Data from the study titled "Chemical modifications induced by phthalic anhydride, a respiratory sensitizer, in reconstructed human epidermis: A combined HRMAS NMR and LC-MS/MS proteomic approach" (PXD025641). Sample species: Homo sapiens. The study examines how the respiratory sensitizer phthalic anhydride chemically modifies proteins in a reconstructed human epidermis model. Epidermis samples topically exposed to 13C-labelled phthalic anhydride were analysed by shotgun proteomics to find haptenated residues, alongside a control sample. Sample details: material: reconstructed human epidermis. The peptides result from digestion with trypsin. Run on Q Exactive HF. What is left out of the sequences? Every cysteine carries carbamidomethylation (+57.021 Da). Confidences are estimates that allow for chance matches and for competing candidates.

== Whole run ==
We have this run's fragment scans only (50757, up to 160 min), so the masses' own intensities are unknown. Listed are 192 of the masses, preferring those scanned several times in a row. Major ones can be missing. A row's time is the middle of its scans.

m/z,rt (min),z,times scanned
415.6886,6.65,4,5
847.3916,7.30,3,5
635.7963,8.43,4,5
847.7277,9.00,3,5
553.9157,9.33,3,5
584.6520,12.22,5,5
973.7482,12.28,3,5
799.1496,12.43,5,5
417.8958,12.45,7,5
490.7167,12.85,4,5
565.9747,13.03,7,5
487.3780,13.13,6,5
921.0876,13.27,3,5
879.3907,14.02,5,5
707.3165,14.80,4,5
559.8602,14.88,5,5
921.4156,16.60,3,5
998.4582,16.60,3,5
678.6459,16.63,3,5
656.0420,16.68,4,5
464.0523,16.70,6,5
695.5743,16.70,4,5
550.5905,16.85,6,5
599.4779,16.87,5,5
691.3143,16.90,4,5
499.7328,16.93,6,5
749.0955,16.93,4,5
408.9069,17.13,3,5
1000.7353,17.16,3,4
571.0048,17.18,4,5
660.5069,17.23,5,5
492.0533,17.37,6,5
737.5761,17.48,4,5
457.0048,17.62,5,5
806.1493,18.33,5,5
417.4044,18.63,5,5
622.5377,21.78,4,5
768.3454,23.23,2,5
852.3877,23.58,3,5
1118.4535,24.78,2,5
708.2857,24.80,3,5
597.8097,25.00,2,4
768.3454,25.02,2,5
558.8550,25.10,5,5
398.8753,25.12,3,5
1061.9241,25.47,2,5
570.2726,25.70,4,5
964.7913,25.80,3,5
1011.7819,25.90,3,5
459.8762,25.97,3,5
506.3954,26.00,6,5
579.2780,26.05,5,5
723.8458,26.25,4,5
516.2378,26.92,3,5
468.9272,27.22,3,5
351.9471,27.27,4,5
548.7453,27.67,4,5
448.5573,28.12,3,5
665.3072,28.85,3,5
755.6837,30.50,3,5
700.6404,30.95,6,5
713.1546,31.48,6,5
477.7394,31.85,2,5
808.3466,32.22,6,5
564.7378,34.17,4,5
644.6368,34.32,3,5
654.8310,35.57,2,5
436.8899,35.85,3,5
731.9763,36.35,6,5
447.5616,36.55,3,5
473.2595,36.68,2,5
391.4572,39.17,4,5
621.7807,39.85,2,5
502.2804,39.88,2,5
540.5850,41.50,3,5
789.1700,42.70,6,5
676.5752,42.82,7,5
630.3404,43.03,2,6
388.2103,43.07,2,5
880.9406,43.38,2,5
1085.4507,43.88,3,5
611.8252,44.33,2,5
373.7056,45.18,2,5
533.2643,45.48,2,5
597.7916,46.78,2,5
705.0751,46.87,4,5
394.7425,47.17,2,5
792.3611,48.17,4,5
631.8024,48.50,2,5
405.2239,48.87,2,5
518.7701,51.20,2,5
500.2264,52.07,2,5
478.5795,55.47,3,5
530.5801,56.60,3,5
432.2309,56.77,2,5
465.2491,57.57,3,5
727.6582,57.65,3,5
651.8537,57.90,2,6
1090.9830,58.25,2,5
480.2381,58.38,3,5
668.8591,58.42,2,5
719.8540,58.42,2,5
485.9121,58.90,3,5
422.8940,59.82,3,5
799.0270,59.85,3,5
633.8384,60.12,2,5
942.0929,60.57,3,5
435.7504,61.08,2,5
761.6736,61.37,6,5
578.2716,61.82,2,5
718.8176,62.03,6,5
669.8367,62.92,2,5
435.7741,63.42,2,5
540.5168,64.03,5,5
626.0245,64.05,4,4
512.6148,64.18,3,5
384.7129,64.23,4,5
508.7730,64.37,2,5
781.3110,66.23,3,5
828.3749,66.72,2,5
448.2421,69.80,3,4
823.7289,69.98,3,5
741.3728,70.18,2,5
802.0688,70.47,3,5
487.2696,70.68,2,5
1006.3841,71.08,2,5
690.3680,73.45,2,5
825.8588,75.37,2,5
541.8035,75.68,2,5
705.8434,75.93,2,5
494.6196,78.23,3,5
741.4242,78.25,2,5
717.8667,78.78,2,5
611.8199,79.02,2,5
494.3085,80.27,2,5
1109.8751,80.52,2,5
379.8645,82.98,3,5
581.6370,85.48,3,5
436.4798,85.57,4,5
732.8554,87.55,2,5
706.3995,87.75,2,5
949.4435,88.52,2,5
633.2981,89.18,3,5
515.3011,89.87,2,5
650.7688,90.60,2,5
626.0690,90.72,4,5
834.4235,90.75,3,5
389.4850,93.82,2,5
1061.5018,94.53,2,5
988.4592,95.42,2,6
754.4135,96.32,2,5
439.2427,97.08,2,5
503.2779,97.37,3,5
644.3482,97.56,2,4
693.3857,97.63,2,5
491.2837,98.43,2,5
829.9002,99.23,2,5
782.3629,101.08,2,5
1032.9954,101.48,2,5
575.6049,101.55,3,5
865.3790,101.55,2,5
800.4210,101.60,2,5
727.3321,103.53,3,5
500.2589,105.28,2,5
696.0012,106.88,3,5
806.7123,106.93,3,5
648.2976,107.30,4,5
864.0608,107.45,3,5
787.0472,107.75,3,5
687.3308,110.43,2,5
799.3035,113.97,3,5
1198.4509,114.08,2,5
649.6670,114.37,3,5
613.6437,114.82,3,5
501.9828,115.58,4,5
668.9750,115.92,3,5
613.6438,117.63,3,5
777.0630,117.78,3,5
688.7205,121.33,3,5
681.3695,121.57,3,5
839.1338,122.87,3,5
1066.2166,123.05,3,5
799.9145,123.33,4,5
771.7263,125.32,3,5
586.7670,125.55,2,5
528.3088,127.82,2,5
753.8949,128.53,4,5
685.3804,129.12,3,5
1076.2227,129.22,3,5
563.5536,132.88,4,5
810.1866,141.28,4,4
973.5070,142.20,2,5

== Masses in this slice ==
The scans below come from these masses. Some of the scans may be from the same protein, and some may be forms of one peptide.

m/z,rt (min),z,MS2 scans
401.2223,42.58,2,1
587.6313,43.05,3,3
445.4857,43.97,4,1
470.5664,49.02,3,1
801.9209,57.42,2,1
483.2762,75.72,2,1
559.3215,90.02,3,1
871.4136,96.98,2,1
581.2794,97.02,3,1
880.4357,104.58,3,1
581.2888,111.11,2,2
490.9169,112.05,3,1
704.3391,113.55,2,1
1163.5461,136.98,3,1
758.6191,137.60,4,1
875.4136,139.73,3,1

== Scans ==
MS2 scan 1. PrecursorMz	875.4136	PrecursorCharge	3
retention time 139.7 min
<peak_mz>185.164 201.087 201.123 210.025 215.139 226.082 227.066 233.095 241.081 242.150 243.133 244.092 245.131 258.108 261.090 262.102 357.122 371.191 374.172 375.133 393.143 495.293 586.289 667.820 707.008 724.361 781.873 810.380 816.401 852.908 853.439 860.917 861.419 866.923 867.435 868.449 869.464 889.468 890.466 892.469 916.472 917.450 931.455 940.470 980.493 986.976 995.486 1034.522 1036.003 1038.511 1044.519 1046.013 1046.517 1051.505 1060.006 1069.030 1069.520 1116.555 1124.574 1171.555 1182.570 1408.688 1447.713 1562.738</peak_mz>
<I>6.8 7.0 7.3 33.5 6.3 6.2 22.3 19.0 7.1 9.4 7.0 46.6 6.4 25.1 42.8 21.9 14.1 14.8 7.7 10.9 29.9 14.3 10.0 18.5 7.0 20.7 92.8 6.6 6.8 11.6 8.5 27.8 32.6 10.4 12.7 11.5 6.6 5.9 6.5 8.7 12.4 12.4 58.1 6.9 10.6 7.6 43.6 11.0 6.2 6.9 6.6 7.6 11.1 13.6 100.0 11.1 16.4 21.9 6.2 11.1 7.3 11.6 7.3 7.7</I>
Candidate sequences:
* RPAVYTSVCHYLDWIQEIMEN (prob. 0.99)
Source protein: Kallikrein-9 (KLK9, Q9UKQ9)
Fragment ions: 215.139 = EI-CO internal, 233.095 = ME-CO internal, 242.150 = IQ internal, 243.133 = EI internal, 244.092 = y2-H2O, 245.131 = IM internal, 258.108 = QE internal, 261.090 = ME internal, 262.102 = y2, 371.191 = IQE internal, 374.172 = EIM internal, 375.133 = y3-H2O, 393.143 = y3, 586.289 = b10++, 667.820 = b11++, 724.361 = b12++, 781.873 = b13++, 931.455 = b15++, 986.976 = b16-NH3++, 995.486 = b16++, 1060.006 = b17++, 1116.555 = b18++, 1171.555 = b10, 1447.713 = b12, 1562.738 = b13

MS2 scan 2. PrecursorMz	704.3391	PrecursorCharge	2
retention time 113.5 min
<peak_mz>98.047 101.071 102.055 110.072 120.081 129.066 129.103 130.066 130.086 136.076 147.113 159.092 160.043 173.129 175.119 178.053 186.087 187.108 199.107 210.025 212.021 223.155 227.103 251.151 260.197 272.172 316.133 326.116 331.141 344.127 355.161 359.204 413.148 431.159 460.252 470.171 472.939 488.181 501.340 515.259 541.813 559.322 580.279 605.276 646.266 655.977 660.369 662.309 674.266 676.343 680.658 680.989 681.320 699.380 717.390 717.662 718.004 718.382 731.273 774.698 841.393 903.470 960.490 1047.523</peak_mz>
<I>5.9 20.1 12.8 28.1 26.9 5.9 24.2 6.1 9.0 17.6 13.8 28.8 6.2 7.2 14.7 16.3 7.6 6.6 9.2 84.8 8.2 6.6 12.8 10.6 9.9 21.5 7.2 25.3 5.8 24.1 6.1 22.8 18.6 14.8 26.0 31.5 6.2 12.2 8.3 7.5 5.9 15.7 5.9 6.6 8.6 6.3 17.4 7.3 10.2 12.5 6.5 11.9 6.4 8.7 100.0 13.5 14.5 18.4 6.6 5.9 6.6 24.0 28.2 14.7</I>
Candidate sequences:
* CTVSGWGTVTSPR (prob. 0.99)
Source protein: Kallikrein-8 (KLK8, O60259)
Fragment ions: 159.092 = imm W, 175.119 = y1, 272.172 = y2, 331.141 = SGW internal, 359.204 = y3, 460.252 = y4, 515.259 = y10-H2O++, 559.322 = y5, 660.369 = y6, 699.380 = y7-H2O, 717.390 = y7, 903.470 = y8, 960.490 = y9, 1047.523 = y10

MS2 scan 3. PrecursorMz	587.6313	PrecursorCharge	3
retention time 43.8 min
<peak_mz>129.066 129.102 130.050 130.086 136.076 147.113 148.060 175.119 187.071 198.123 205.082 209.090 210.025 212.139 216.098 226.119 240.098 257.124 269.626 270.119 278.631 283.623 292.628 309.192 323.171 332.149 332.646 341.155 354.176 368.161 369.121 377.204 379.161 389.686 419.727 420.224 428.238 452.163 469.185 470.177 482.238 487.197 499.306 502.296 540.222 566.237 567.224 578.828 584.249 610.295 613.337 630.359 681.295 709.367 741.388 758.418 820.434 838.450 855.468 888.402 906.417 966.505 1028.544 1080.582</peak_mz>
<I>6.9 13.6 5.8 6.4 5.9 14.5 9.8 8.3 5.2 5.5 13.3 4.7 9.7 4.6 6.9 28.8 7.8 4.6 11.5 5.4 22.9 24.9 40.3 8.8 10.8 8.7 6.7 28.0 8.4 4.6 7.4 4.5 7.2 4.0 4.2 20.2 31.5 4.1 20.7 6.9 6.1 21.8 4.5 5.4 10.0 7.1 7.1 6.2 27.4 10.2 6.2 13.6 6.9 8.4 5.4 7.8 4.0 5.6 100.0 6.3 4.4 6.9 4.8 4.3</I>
Candidate sequences:
* QPCTPPPQPQQQQVK (prob. 0.99)
Source protein: Cornifin-A (SPRR1A, P35321)
Fragment ions: 129.102 = y1-H2O, 130.086 = y1-NH3, 147.113 = y1, 198.123 = a2, 209.090 = b2-NH3, 226.119 = b2, 257.124 = QQ internal, 323.171 = PPQ internal, 354.176 = QPQ internal, 369.121 = b3-NH3, 419.727 = y7-NH3++, 420.224 = PPPQ internal, 428.238 = y7++, 469.185 = b4-H2O, 482.238 = QPQQ internal, 487.197 = b4, 502.296 = y4, 566.237 = b5-H2O, 567.224 = b5-NH3, 584.249 = b5, 610.295 = PQQQQ internal, 630.359 = y5, 709.367 = PQQQQV internal, 741.388 = y6-NH3, 758.418 = y6, 855.468 = y7, 888.402 = b8-H2O, 906.417 = b8, 966.505 = y8-NH3, 1080.582 = y9

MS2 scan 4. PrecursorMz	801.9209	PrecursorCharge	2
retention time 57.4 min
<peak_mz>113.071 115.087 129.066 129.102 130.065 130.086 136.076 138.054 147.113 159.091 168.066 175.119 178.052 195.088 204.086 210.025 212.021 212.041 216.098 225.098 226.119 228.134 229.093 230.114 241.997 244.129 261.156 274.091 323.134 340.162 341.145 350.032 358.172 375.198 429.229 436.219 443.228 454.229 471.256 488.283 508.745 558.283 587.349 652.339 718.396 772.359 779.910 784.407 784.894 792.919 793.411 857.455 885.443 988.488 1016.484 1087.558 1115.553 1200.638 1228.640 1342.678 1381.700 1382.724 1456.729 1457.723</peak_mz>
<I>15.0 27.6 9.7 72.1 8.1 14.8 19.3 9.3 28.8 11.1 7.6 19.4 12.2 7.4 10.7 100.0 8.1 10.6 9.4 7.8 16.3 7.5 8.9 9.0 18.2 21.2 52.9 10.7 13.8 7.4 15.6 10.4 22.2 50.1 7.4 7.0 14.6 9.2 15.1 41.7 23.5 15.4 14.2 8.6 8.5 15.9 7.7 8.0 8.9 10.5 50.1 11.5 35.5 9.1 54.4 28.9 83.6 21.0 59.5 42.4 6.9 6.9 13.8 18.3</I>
Candidate sequences:
* TQEREQIMVLNNK (prob. 0.99)
Source protein: Keratin, type II cytoskeletal 1b (KRT77, Q7Z794) (or a close relative)
Fragment ions: 129.102 = y1-H2O, 130.086 = y1-NH3, 147.113 = y1, 228.134 = LN internal, 229.093 = NN internal, 230.114 = b2, 244.129 = y2-NH3, 261.156 = y2, 341.145 = b3-H2O, 358.172 = y3-NH3, 375.198 = y3, 443.228 = b7++, 471.256 = y4-NH3, 488.283 = y4, 508.745 = b8++, 558.283 = b9++, 587.349 = y5, 718.396 = y6, 772.359 = b6, 792.919 = parent-H2O++, 793.411 = parent-NH3++, 857.455 = a7, 885.443 = b7, 988.488 = a8, 1016.484 = b8, 1087.558 = a9, 1115.553 = b9, 1200.638 = a10, 1228.640 = b10, 1342.678 = b11, 1456.729 = b12, 1457.723 = b12 13C

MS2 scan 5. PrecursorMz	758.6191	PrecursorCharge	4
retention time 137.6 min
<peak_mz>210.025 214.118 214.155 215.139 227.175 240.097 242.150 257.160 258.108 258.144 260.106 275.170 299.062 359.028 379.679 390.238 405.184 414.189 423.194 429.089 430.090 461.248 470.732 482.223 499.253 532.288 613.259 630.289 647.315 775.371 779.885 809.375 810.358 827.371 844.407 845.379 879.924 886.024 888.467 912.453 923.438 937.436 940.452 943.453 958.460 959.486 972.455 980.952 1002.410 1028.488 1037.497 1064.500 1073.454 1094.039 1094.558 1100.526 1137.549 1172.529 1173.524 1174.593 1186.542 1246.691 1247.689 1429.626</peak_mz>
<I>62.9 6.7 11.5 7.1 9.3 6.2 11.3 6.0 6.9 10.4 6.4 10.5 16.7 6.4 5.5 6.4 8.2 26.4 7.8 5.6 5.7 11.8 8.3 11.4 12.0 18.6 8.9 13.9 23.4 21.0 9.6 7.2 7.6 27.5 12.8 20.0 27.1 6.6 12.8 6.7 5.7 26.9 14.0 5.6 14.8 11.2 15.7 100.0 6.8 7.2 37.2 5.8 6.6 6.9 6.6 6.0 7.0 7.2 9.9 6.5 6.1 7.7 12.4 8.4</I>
Candidate sequences:
* QIEQMQSLISDAEERGEQALQDAWQK (prob. 0.99)
Source protein: Keratin, type II cytoskeletal 1b (KRT77, Q7Z794) (or a close relative)
Fragment ions: 214.155 = a2, 227.175 = LI internal, 240.097 = EQ-H2O internal, 242.150 = b2, 257.160 = y2-H2O, 258.108 = EQ internal, 258.144 = y2-NH3, 260.106 = QM internal, 275.170 = y2, 379.679 = y6-NH3++, 461.248 = y3, 482.223 = b4-NH3, 499.253 = b4, 532.288 = y4, 613.259 = b5-NH3, 630.289 = b5, 647.315 = y5, 775.371 = y6, 779.885 = y13++, 827.371 = b7-H2O, 844.407 = y14++, 845.379 = b7, 879.924 = b15++, 888.467 = y7, 937.436 = y16++, 940.452 = b8-H2O, 958.460 = b8, 959.486 = y8, 972.455 = y17-NH3++, 980.952 = y17++, 1037.497 = y18++, 1094.039 = y19++, 1137.549 = y20++

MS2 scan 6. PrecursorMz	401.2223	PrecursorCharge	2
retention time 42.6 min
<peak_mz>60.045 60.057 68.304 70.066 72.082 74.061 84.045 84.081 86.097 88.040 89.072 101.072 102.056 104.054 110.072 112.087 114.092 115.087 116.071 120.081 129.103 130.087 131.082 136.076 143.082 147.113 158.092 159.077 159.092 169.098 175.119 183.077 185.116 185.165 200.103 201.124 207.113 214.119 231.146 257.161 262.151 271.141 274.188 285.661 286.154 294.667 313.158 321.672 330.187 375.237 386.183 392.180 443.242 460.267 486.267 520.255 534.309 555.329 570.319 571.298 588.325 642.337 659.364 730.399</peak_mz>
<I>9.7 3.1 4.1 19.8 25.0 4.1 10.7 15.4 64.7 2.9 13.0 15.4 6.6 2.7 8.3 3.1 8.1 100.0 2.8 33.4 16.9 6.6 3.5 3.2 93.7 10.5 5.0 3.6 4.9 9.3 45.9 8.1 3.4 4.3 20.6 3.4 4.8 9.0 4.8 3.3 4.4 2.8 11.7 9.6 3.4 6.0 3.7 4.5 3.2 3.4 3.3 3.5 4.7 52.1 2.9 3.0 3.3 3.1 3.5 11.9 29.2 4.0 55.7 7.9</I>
Candidate sequences:
* AAAQWVR (prob. 0.99)
Source protein: Short-chain dehydrogenase/reductase family 9C member 7 (SDR9C7, Q8NEX9)
Fragment ions: 72.082 = imm V, 84.045 = imm Q-NH3, 101.072 = imm Q, 112.087 = imm R-NH3, 115.087 = a2, 143.082 = b2, 158.092 = y1-NH3, 159.092 = imm W, 175.119 = y1, 200.103 = AQ internal, 214.119 = b3, 257.161 = y2-NH3, 271.141 = AAQ internal, 274.188 = y2, 286.154 = y4-NH3++, 294.667 = y4++, 321.672 = y5-NH3++, 330.187 = y5++, 386.183 = AQW internal, 443.242 = y3-NH3, 460.267 = y3, 570.319 = y4-H2O, 571.298 = y4-NH3, 588.325 = y4, 642.337 = y5-NH3, 659.364 = y5, 730.399 = y6

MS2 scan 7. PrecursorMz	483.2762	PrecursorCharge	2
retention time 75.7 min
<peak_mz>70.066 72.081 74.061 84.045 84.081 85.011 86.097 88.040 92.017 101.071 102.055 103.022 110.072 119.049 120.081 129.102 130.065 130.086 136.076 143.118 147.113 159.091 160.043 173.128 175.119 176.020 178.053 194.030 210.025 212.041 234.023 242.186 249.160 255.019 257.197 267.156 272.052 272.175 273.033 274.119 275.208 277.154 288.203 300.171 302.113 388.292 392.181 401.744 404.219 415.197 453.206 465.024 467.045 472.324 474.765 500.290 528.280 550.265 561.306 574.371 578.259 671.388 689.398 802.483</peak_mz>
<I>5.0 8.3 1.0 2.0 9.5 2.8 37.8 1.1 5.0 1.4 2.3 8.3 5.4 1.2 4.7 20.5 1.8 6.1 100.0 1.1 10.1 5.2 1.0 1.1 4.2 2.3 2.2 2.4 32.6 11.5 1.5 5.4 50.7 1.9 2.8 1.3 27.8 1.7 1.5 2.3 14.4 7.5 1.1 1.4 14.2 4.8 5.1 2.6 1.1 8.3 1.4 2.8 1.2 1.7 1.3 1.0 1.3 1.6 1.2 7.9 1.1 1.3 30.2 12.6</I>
Candidate sequences:
* YLDWIKK (prob. 0.99)
Source protein: Kallikrein-8 (KLK8, O60259)
Fragment ions: 84.081 = imm K-NH3, 86.097 = imm L/I, 88.040 = imm D, 129.102 = y1-H2O, 130.086 = y1-NH3, 136.076 = imm Y, 147.113 = y1, 159.091 = imm W, 242.186 = IK internal, 249.160 = a2, 257.197 = y2-H2O, 272.175 = WI-CO internal, 274.119 = DW-CO internal, 275.208 = y2, 277.154 = b2, 300.171 = WI internal, 302.113 = DW internal, 388.292 = y3, 392.181 = b3, 401.744 = y6++, 415.197 = LDW internal, 474.765 = parent-NH3++, 528.280 = LDWI internal, 550.265 = a4, 574.371 = y4, 578.259 = b4, 671.388 = y5-H2O, 689.398 = y5, 802.483 = y6

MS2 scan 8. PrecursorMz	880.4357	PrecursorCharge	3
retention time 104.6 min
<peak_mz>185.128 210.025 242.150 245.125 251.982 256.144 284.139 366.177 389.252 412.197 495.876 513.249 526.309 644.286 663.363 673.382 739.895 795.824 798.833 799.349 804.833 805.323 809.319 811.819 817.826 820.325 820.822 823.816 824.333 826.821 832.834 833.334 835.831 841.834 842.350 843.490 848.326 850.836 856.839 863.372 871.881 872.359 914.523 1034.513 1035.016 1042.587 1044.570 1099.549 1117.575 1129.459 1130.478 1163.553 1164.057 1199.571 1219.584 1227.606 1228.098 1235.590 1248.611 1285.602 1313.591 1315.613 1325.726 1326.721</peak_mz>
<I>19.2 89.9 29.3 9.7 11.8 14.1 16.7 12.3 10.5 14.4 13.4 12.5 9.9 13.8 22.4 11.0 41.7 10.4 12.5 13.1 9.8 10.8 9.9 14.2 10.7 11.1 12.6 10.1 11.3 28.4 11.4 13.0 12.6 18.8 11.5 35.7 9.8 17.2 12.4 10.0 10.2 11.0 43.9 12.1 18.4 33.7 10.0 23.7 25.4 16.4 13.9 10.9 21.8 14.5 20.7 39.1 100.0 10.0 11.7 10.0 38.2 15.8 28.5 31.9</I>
Candidate sequences:
* AIGAEECRPN(deam)SQPWQAGLFHLTR (prob. 0.35)
* AIGAEECRPNSQPWQAGLFHLTR with an M+1 precursor (prob. 0.30)
* AIGAEECR(cit)PNSQPWQAGLFHLTR (prob. 0.15)
* AIGAEECRPNSQ(deam)PWQAGLFHLTR (prob. 0.10)
Source protein: Kallikrein-9 (KLK9, Q9UKQ9)
Fragment ions for the leading candidate: 185.128 = b2, 242.150 = b3, 389.252 = y3, 412.197 = QPW internal, 526.309 = y4, 663.363 = y11++, 673.382 = y5, 799.349 = b14++, 843.490 = y7, 863.372 = b15++, 914.523 = y8, 1035.016 = y17++, 1042.587 = y9, 1099.549 = y18++, 1164.057 = y19++, 1199.571 = y20++, 1219.584 = y21-NH3++, 1228.098 = y21++, 1325.726 = y11, 1326.721 = y11 13C

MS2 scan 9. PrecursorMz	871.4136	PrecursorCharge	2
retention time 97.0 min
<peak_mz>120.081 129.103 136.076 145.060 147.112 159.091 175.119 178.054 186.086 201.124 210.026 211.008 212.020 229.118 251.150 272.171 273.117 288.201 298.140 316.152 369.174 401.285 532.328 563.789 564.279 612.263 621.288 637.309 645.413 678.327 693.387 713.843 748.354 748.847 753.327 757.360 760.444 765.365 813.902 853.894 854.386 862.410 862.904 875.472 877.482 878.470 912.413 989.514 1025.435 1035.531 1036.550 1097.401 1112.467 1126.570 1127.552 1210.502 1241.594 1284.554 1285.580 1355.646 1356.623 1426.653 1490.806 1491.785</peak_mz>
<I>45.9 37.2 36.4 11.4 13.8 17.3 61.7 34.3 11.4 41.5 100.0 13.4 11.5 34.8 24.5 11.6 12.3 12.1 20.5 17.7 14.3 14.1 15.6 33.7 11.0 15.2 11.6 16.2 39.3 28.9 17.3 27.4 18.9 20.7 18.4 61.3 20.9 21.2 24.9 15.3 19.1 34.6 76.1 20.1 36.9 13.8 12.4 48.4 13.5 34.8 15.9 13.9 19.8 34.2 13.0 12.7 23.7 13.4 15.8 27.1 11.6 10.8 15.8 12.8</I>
Candidate sequences:
* DLSANDHNDDIMLIR (prob. 0.99)
Source protein: Kallikrein-9 (KLK9, Q9UKQ9)
Fragment ions: 175.119 = y1, 186.086 = AN internal, 201.124 = a2, 229.118 = b2, 288.201 = y2, 298.140 = b3-H2O, 316.152 = b3, 369.174 = b4-H2O, 401.285 = y3, 532.328 = y4, 563.789 = y9++, 645.413 = y5, 678.327 = y11++, 713.843 = y12++, 748.354 = y13-H2O++, 748.847 = y13-NH3++, 753.327 = b7, 757.360 = y13++, 760.444 = y6, 813.902 = y14++, 862.410 = parent-H2O++, 862.904 = parent-NH3++, 875.472 = y7, 989.514 = y8, 1097.401 = b10, 1126.570 = y9, 1210.502 = b11, 1241.594 = y10, 1355.646 = y11, 1426.653 = y12

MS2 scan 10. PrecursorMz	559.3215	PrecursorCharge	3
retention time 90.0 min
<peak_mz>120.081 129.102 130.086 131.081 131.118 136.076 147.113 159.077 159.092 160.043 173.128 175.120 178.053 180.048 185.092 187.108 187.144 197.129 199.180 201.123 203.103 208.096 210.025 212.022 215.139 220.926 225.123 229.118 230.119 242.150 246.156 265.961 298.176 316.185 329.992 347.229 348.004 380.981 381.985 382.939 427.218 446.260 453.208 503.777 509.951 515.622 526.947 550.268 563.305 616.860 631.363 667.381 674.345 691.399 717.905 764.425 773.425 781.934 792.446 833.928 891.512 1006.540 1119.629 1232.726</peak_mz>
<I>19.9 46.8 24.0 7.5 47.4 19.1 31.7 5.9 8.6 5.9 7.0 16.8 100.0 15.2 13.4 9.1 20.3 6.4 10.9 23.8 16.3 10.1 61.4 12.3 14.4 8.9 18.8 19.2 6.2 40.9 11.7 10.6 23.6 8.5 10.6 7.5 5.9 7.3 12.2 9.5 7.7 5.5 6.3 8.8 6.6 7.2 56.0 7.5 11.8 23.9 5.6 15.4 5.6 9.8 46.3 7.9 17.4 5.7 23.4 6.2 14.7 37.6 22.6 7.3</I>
Candidate sequences:
* LQTTLLDVTKSESIK (prob. 0.99)
Source protein: Short-chain dehydrogenase/reductase family 9C member 7 (SDR9C7, Q8NEX9)
Fragment ions: 129.102 = y1-H2O, 130.086 = y1-NH3, 147.113 = y1, 225.123 = b2-NH3, 242.150 = b2, 298.176 = TTL-H2O internal, 316.185 = TTL internal, 347.229 = y3, 427.218 = b4-NH3, 446.260 = y8++, 503.777 = y9++, 563.305 = y5, 616.860 = y11++, 667.381 = y12++, 691.399 = y6, 717.905 = y13++, 773.425 = y14-NH3++, 781.934 = y14++, 792.446 = y7, 891.512 = y8, 1006.540 = y9, 1119.629 = y10

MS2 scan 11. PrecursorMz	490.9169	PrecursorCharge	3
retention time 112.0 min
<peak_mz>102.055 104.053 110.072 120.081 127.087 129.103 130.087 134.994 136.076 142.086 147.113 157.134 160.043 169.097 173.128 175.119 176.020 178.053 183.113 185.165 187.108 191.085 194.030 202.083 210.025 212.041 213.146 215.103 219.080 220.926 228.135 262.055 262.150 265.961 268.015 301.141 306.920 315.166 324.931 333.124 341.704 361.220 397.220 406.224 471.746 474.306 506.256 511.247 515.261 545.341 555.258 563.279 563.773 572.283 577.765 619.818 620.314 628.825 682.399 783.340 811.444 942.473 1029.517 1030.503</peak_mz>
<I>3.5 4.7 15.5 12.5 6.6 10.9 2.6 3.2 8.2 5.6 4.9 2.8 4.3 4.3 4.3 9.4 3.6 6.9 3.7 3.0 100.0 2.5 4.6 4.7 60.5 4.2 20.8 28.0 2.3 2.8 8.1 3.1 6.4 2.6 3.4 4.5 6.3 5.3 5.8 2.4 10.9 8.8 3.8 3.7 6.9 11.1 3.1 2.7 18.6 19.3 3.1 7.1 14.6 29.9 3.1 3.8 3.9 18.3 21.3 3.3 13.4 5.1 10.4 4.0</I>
Candidate sequences:
* DVINSMEHAIVSR (prob. 0.99)
Source protein: Short-chain dehydrogenase/reductase family 9C member 7 (SDR9C7, Q8NEX9)
Fragment ions: 102.055 = imm E, 104.053 = imm M, 110.072 = imm H, 175.119 = y1, 187.108 = a2, 191.085 = SM-CO internal, 202.083 = NS internal, 215.103 = b2, 219.080 = SM internal, 228.135 = IN internal, 262.150 = y2, 315.166 = INS internal, 333.124 = NSM internal, 341.704 = y6++, 361.220 = y3, 397.220 = y7-H2O++, 406.224 = y7++, 471.746 = y8++, 474.306 = y4, 506.256 = y9-H2O++, 511.247 = b5-H2O, 515.261 = y9++, 545.341 = y5, 563.279 = y10-H2O++, 563.773 = y10-NH3++, 572.283 = y10++, 619.818 = y11-H2O++, 620.314 = y11-NH3++, 628.825 = y11++, 682.399 = y6, 811.444 = y7, 1029.517 = y9

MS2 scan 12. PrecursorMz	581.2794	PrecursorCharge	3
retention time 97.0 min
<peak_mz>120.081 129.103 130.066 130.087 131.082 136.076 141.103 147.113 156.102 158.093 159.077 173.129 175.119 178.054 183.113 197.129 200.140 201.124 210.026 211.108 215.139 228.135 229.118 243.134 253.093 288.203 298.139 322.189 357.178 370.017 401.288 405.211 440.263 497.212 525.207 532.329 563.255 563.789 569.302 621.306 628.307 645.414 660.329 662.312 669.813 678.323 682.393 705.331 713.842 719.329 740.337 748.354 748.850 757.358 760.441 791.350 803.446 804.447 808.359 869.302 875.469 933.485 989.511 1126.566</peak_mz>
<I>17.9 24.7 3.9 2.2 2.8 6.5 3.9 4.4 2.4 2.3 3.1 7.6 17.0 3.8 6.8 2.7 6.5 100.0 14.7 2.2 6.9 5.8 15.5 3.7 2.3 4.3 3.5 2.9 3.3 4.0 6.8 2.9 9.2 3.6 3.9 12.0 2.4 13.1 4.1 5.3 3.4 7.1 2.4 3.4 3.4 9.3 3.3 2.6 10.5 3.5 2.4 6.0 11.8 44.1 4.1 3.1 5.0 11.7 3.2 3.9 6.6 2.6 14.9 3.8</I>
The same neutral mass as scan 9, at another charge and at about the same time. The peaks in common include scan 9's y6, y7, y8, y9, y9++, y11++, y12++ and y13++.
Candidate sequences:
* DLSANDHNDDIMLIR (prob. 0.99)
Source protein: Kallikrein-9 (KLK9, Q9UKQ9)
Fragment ions: 131.082 = SA-CO internal, 158.093 = y1-NH3, 159.077 = SA internal, 175.119 = y1, 201.124 = a2, 211.108 = b2-H2O, 229.118 = b2, 253.093 = DH internal, 288.203 = y2, 298.139 = b3-H2O, 401.288 = y3, 532.329 = y4, 563.789 = y9++, 621.306 = y10++, 645.414 = y5, 669.813 = y11-NH3++, 678.323 = y11++, 705.331 = y12-NH3++, 713.842 = y12++, 748.354 = y13-H2O++, 748.850 = y13-NH3++, 757.358 = y13++, 760.441 = y6, 875.469 = y7, 989.511 = y8, 1126.566 = y9

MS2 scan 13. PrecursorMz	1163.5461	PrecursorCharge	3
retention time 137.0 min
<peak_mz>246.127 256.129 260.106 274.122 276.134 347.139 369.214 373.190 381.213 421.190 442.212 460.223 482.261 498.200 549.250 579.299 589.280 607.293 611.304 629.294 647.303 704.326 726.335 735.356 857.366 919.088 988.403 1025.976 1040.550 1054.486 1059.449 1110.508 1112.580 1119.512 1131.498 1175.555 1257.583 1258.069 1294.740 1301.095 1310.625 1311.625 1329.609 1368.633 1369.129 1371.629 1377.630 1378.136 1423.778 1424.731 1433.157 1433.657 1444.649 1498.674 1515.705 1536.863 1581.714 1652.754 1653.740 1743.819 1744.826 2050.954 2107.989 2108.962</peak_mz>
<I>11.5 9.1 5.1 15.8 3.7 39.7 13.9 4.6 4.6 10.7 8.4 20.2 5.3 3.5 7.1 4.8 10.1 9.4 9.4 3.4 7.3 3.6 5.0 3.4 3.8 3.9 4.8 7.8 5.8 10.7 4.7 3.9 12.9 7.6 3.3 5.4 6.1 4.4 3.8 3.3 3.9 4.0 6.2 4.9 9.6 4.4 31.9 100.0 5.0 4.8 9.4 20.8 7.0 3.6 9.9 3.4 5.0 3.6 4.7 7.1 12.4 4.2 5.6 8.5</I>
Candidate sequences:
* SVCLFQPGSYLEGPPGFAHGGSLAAMMDETFSK (prob. 0.90)
Source protein: Acyl-coenzyme A thioesterase THEM5 (THEM5, Q8N1Q8)
Fragment ions: 246.127 = CL-CO internal, 260.106 = VC internal, 274.122 = CL internal, 276.134 = FQ internal, 347.139 = b3, 373.190 = VCL internal, 381.213 = y3, 421.190 = CLF internal, 442.212 = b4-H2O, 460.223 = b4, 482.261 = y4, 549.250 = CLFQ internal, 579.299 = a5, 589.280 = b5-H2O, 607.293 = b5, 611.304 = y5, 647.303 = PGSYLE internal, 726.335 = y6, 735.356 = b6, 857.366 = y7, 988.403 = y8, 1025.976 = y20++, 1054.486 = y21++, 1059.449 = y9, 1110.508 = y22-NH3++, 1175.555 = y23++, 1368.633 = y27-H2O++, 1369.129 = y27-NH3++, 1377.630 = y27++, 1378.136 = y27++ 13C, 1433.157 = y28-NH3++, 1433.657 = y28-NH3++ 13C, 1444.649 = y14, 1581.714 = y15, 1652.754 = y16, 2050.954 = y20, 2107.989 = y21

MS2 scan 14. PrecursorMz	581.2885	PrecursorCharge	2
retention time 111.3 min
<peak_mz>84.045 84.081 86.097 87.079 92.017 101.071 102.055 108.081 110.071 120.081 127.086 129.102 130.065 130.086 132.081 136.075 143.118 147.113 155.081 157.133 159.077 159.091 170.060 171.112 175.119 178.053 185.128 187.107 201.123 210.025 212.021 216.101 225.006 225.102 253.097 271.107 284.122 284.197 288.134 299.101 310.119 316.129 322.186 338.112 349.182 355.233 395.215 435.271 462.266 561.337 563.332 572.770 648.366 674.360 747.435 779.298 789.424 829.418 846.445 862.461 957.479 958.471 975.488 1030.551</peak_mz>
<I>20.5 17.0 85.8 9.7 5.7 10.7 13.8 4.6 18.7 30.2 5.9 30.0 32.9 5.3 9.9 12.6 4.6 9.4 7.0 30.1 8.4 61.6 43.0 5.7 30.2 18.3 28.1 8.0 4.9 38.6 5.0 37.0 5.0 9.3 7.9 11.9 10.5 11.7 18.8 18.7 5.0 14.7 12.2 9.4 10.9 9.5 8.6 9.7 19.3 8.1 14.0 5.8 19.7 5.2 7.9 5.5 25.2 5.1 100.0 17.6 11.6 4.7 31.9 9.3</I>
Candidate sequences:
* WEGPEQLFR (prob. 0.99)
Source protein: Kallikrein-9 (KLK9, Q9UKQ9)
Fragment ions: 84.045 = imm E-H2O, 86.097 = imm L/I, 101.071 = imm Q, 102.055 = imm E, 120.081 = imm F, 127.086 = GP-CO internal, 155.081 = GP internal, 159.091 = imm W, 175.119 = y1, 284.122 = EGP internal, 288.134 = a2, 316.129 = b2, 322.186 = y2, 395.215 = y6++, 435.271 = y3, 563.332 = y4, 572.770 = parent-NH3++, 674.360 = y5-H2O, 789.424 = y6, 829.418 = y7-NH3, 846.445 = y7, 957.479 = y8-H2O, 975.488 = y8

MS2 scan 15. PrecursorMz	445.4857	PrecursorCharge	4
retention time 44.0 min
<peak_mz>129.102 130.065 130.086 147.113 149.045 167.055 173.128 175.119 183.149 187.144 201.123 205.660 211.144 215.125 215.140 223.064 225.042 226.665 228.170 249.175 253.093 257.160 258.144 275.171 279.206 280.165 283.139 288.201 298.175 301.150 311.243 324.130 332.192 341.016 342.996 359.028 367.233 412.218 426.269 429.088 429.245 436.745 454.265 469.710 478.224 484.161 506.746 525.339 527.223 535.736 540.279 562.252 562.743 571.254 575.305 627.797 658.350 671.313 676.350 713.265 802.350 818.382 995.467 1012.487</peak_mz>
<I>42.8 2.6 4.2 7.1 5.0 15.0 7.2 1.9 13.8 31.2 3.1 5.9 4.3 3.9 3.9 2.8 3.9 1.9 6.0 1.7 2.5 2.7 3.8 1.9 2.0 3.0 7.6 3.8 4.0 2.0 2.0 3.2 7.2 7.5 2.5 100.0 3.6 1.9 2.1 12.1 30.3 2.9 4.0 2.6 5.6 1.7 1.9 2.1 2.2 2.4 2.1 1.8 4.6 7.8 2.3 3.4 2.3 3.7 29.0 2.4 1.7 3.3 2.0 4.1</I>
Candidate sequences:
* VKPISLADHCTQPGQK (prob. 0.99)
Source protein: Kallikrein-8 (KLK8, O60259)
Fragment ions: 129.102 = y1-H2O, 130.086 = y1-NH3, 147.113 = y1, 211.144 = b2-NH3, 215.125 = y4++, 228.170 = b2, 257.160 = y2-H2O, 258.144 = y2-NH3, 275.171 = y2, 280.165 = PIS-H2O internal, 283.139 = QPG internal, 298.175 = PIS internal, 324.130 = ADH internal, 332.192 = y3, 412.218 = y4-NH3, 426.269 = KPIS internal, 429.245 = y4, 469.710 = y8-NH3++, 478.224 = y8++, 484.161 = ADHC internal, 525.339 = b5, 527.223 = y9-NH3++, 535.736 = y9++, 540.279 = y5-NH3, 562.252 = y10-H2O++, 562.743 = y10-NH3++, 571.254 = y10++, 627.797 = y11++, 658.350 = y6, 671.313 = y12++, 818.382 = y7

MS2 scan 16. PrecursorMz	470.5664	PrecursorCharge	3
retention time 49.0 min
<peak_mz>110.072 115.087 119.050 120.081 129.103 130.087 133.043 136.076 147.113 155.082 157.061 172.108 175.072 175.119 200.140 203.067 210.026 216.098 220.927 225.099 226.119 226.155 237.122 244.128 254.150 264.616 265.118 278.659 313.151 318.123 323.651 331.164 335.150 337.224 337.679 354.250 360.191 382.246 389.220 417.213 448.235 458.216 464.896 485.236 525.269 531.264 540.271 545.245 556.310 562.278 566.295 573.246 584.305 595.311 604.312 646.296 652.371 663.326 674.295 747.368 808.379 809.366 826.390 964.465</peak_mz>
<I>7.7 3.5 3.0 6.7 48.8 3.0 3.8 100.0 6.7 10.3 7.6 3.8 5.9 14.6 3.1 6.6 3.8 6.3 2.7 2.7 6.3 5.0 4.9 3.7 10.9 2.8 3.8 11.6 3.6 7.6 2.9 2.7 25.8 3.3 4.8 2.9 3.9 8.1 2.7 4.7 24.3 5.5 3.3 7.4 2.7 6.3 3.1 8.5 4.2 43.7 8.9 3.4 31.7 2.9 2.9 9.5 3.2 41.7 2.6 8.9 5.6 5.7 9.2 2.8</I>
Candidate sequences:
* SDKPGVYTNICR (prob. 0.99)
Source protein: Kallikrein-8 (KLK8, O60259)
Fragment ions: 133.043 = imm C(cam), 136.076 = imm Y, 155.082 = PG internal, 175.072 = a2, 175.119 = y1, 203.067 = b2, 216.098 = TN internal, 226.155 = KP internal, 237.122 = YT-CO internal, 244.128 = DK internal, 254.150 = PGV internal, 265.118 = YT internal, 313.151 = b3-H2O, 318.123 = y2-NH3, 323.651 = y5-NH3++, 331.164 = b3, 335.150 = y2, 382.246 = KPGV internal, 417.213 = PGVY internal, 448.235 = y3, 464.896 = parent-NH3+++, 485.236 = b5, 531.264 = y9-H2O++, 540.271 = y9++, 556.310 = a6, 562.278 = y4, 566.295 = b6-H2O, 584.305 = b6, 595.311 = y10-H2O++, 604.312 = y10++, 646.296 = y5-NH3, 663.326 = y5, 747.368 = b7, 808.379 = y6-H2O, 809.366 = y6-NH3, 826.390 = y6, 964.465 = y8-H2O

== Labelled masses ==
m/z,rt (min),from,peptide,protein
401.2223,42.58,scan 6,AAAQWVR,SDR9C7
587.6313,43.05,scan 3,QPCTPPPQPQQQQVK,SPRR1A
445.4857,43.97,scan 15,VKPISLADHCTQPGQK,KLK8
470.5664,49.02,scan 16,SDKPGVYTNICR,KLK8
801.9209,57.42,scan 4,TQEREQIMVLNNK,KRT77 (or a close relative)
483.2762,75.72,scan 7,YLDWIKK,KLK8
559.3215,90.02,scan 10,LQTTLLDVTKSESIK,SDR9C7
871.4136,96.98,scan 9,DLSANDHNDDIMLIR,KLK9
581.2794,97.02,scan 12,DLSANDHNDDIMLIR,KLK9
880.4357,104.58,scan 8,AIGAEECRPN(deam)SQPWQAGLFHLTR (modification uncertain),KLK9
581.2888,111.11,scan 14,WEGPEQLFR,KLK9
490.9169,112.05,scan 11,DVINSMEHAIVSR,SDR9C7
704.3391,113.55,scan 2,CTVSGWGTVTSPR,KLK8
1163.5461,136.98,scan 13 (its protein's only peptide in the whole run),SVCLFQPGSYLEGPPGFAHGGSLAAMMDETFSK,THEM5 (rests on one peptide)
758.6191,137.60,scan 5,QIEQMQSLISDAEERGEQALQDAWQK,KRT77 (or a close relative)
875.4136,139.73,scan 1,RPAVYTSVCHYLDWIQEIMEN,KLK9

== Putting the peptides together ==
- Scans 1, 8, 9, 12 and 14: 4 peptides of Kallikrein-9 (KLK9, Q9UKQ9). These scans cover residues 23-45, 81-89, 102-116 and 230-250 of its 250 residues.
- Scans 2, 7, 15 and 16: 4 peptides of Kallikrein-8 (KLK8, O60259). These scans cover residues 136-164 and 236-254 of its 260 residues.
- Scans 4 and 5: 2 peptides of Keratin, type II cytoskeletal 1b (KRT77, Q7Z794). These scans cover residues 162-174 and 402-427 of its 578 residues.
- Scans 6, 10 and 11: 3 peptides of Short-chain dehydrogenase/reductase family 9C member 7 (SDR9C7, Q8NEX9). These scans cover residues 73-94 and 259-271 of its 313 residues.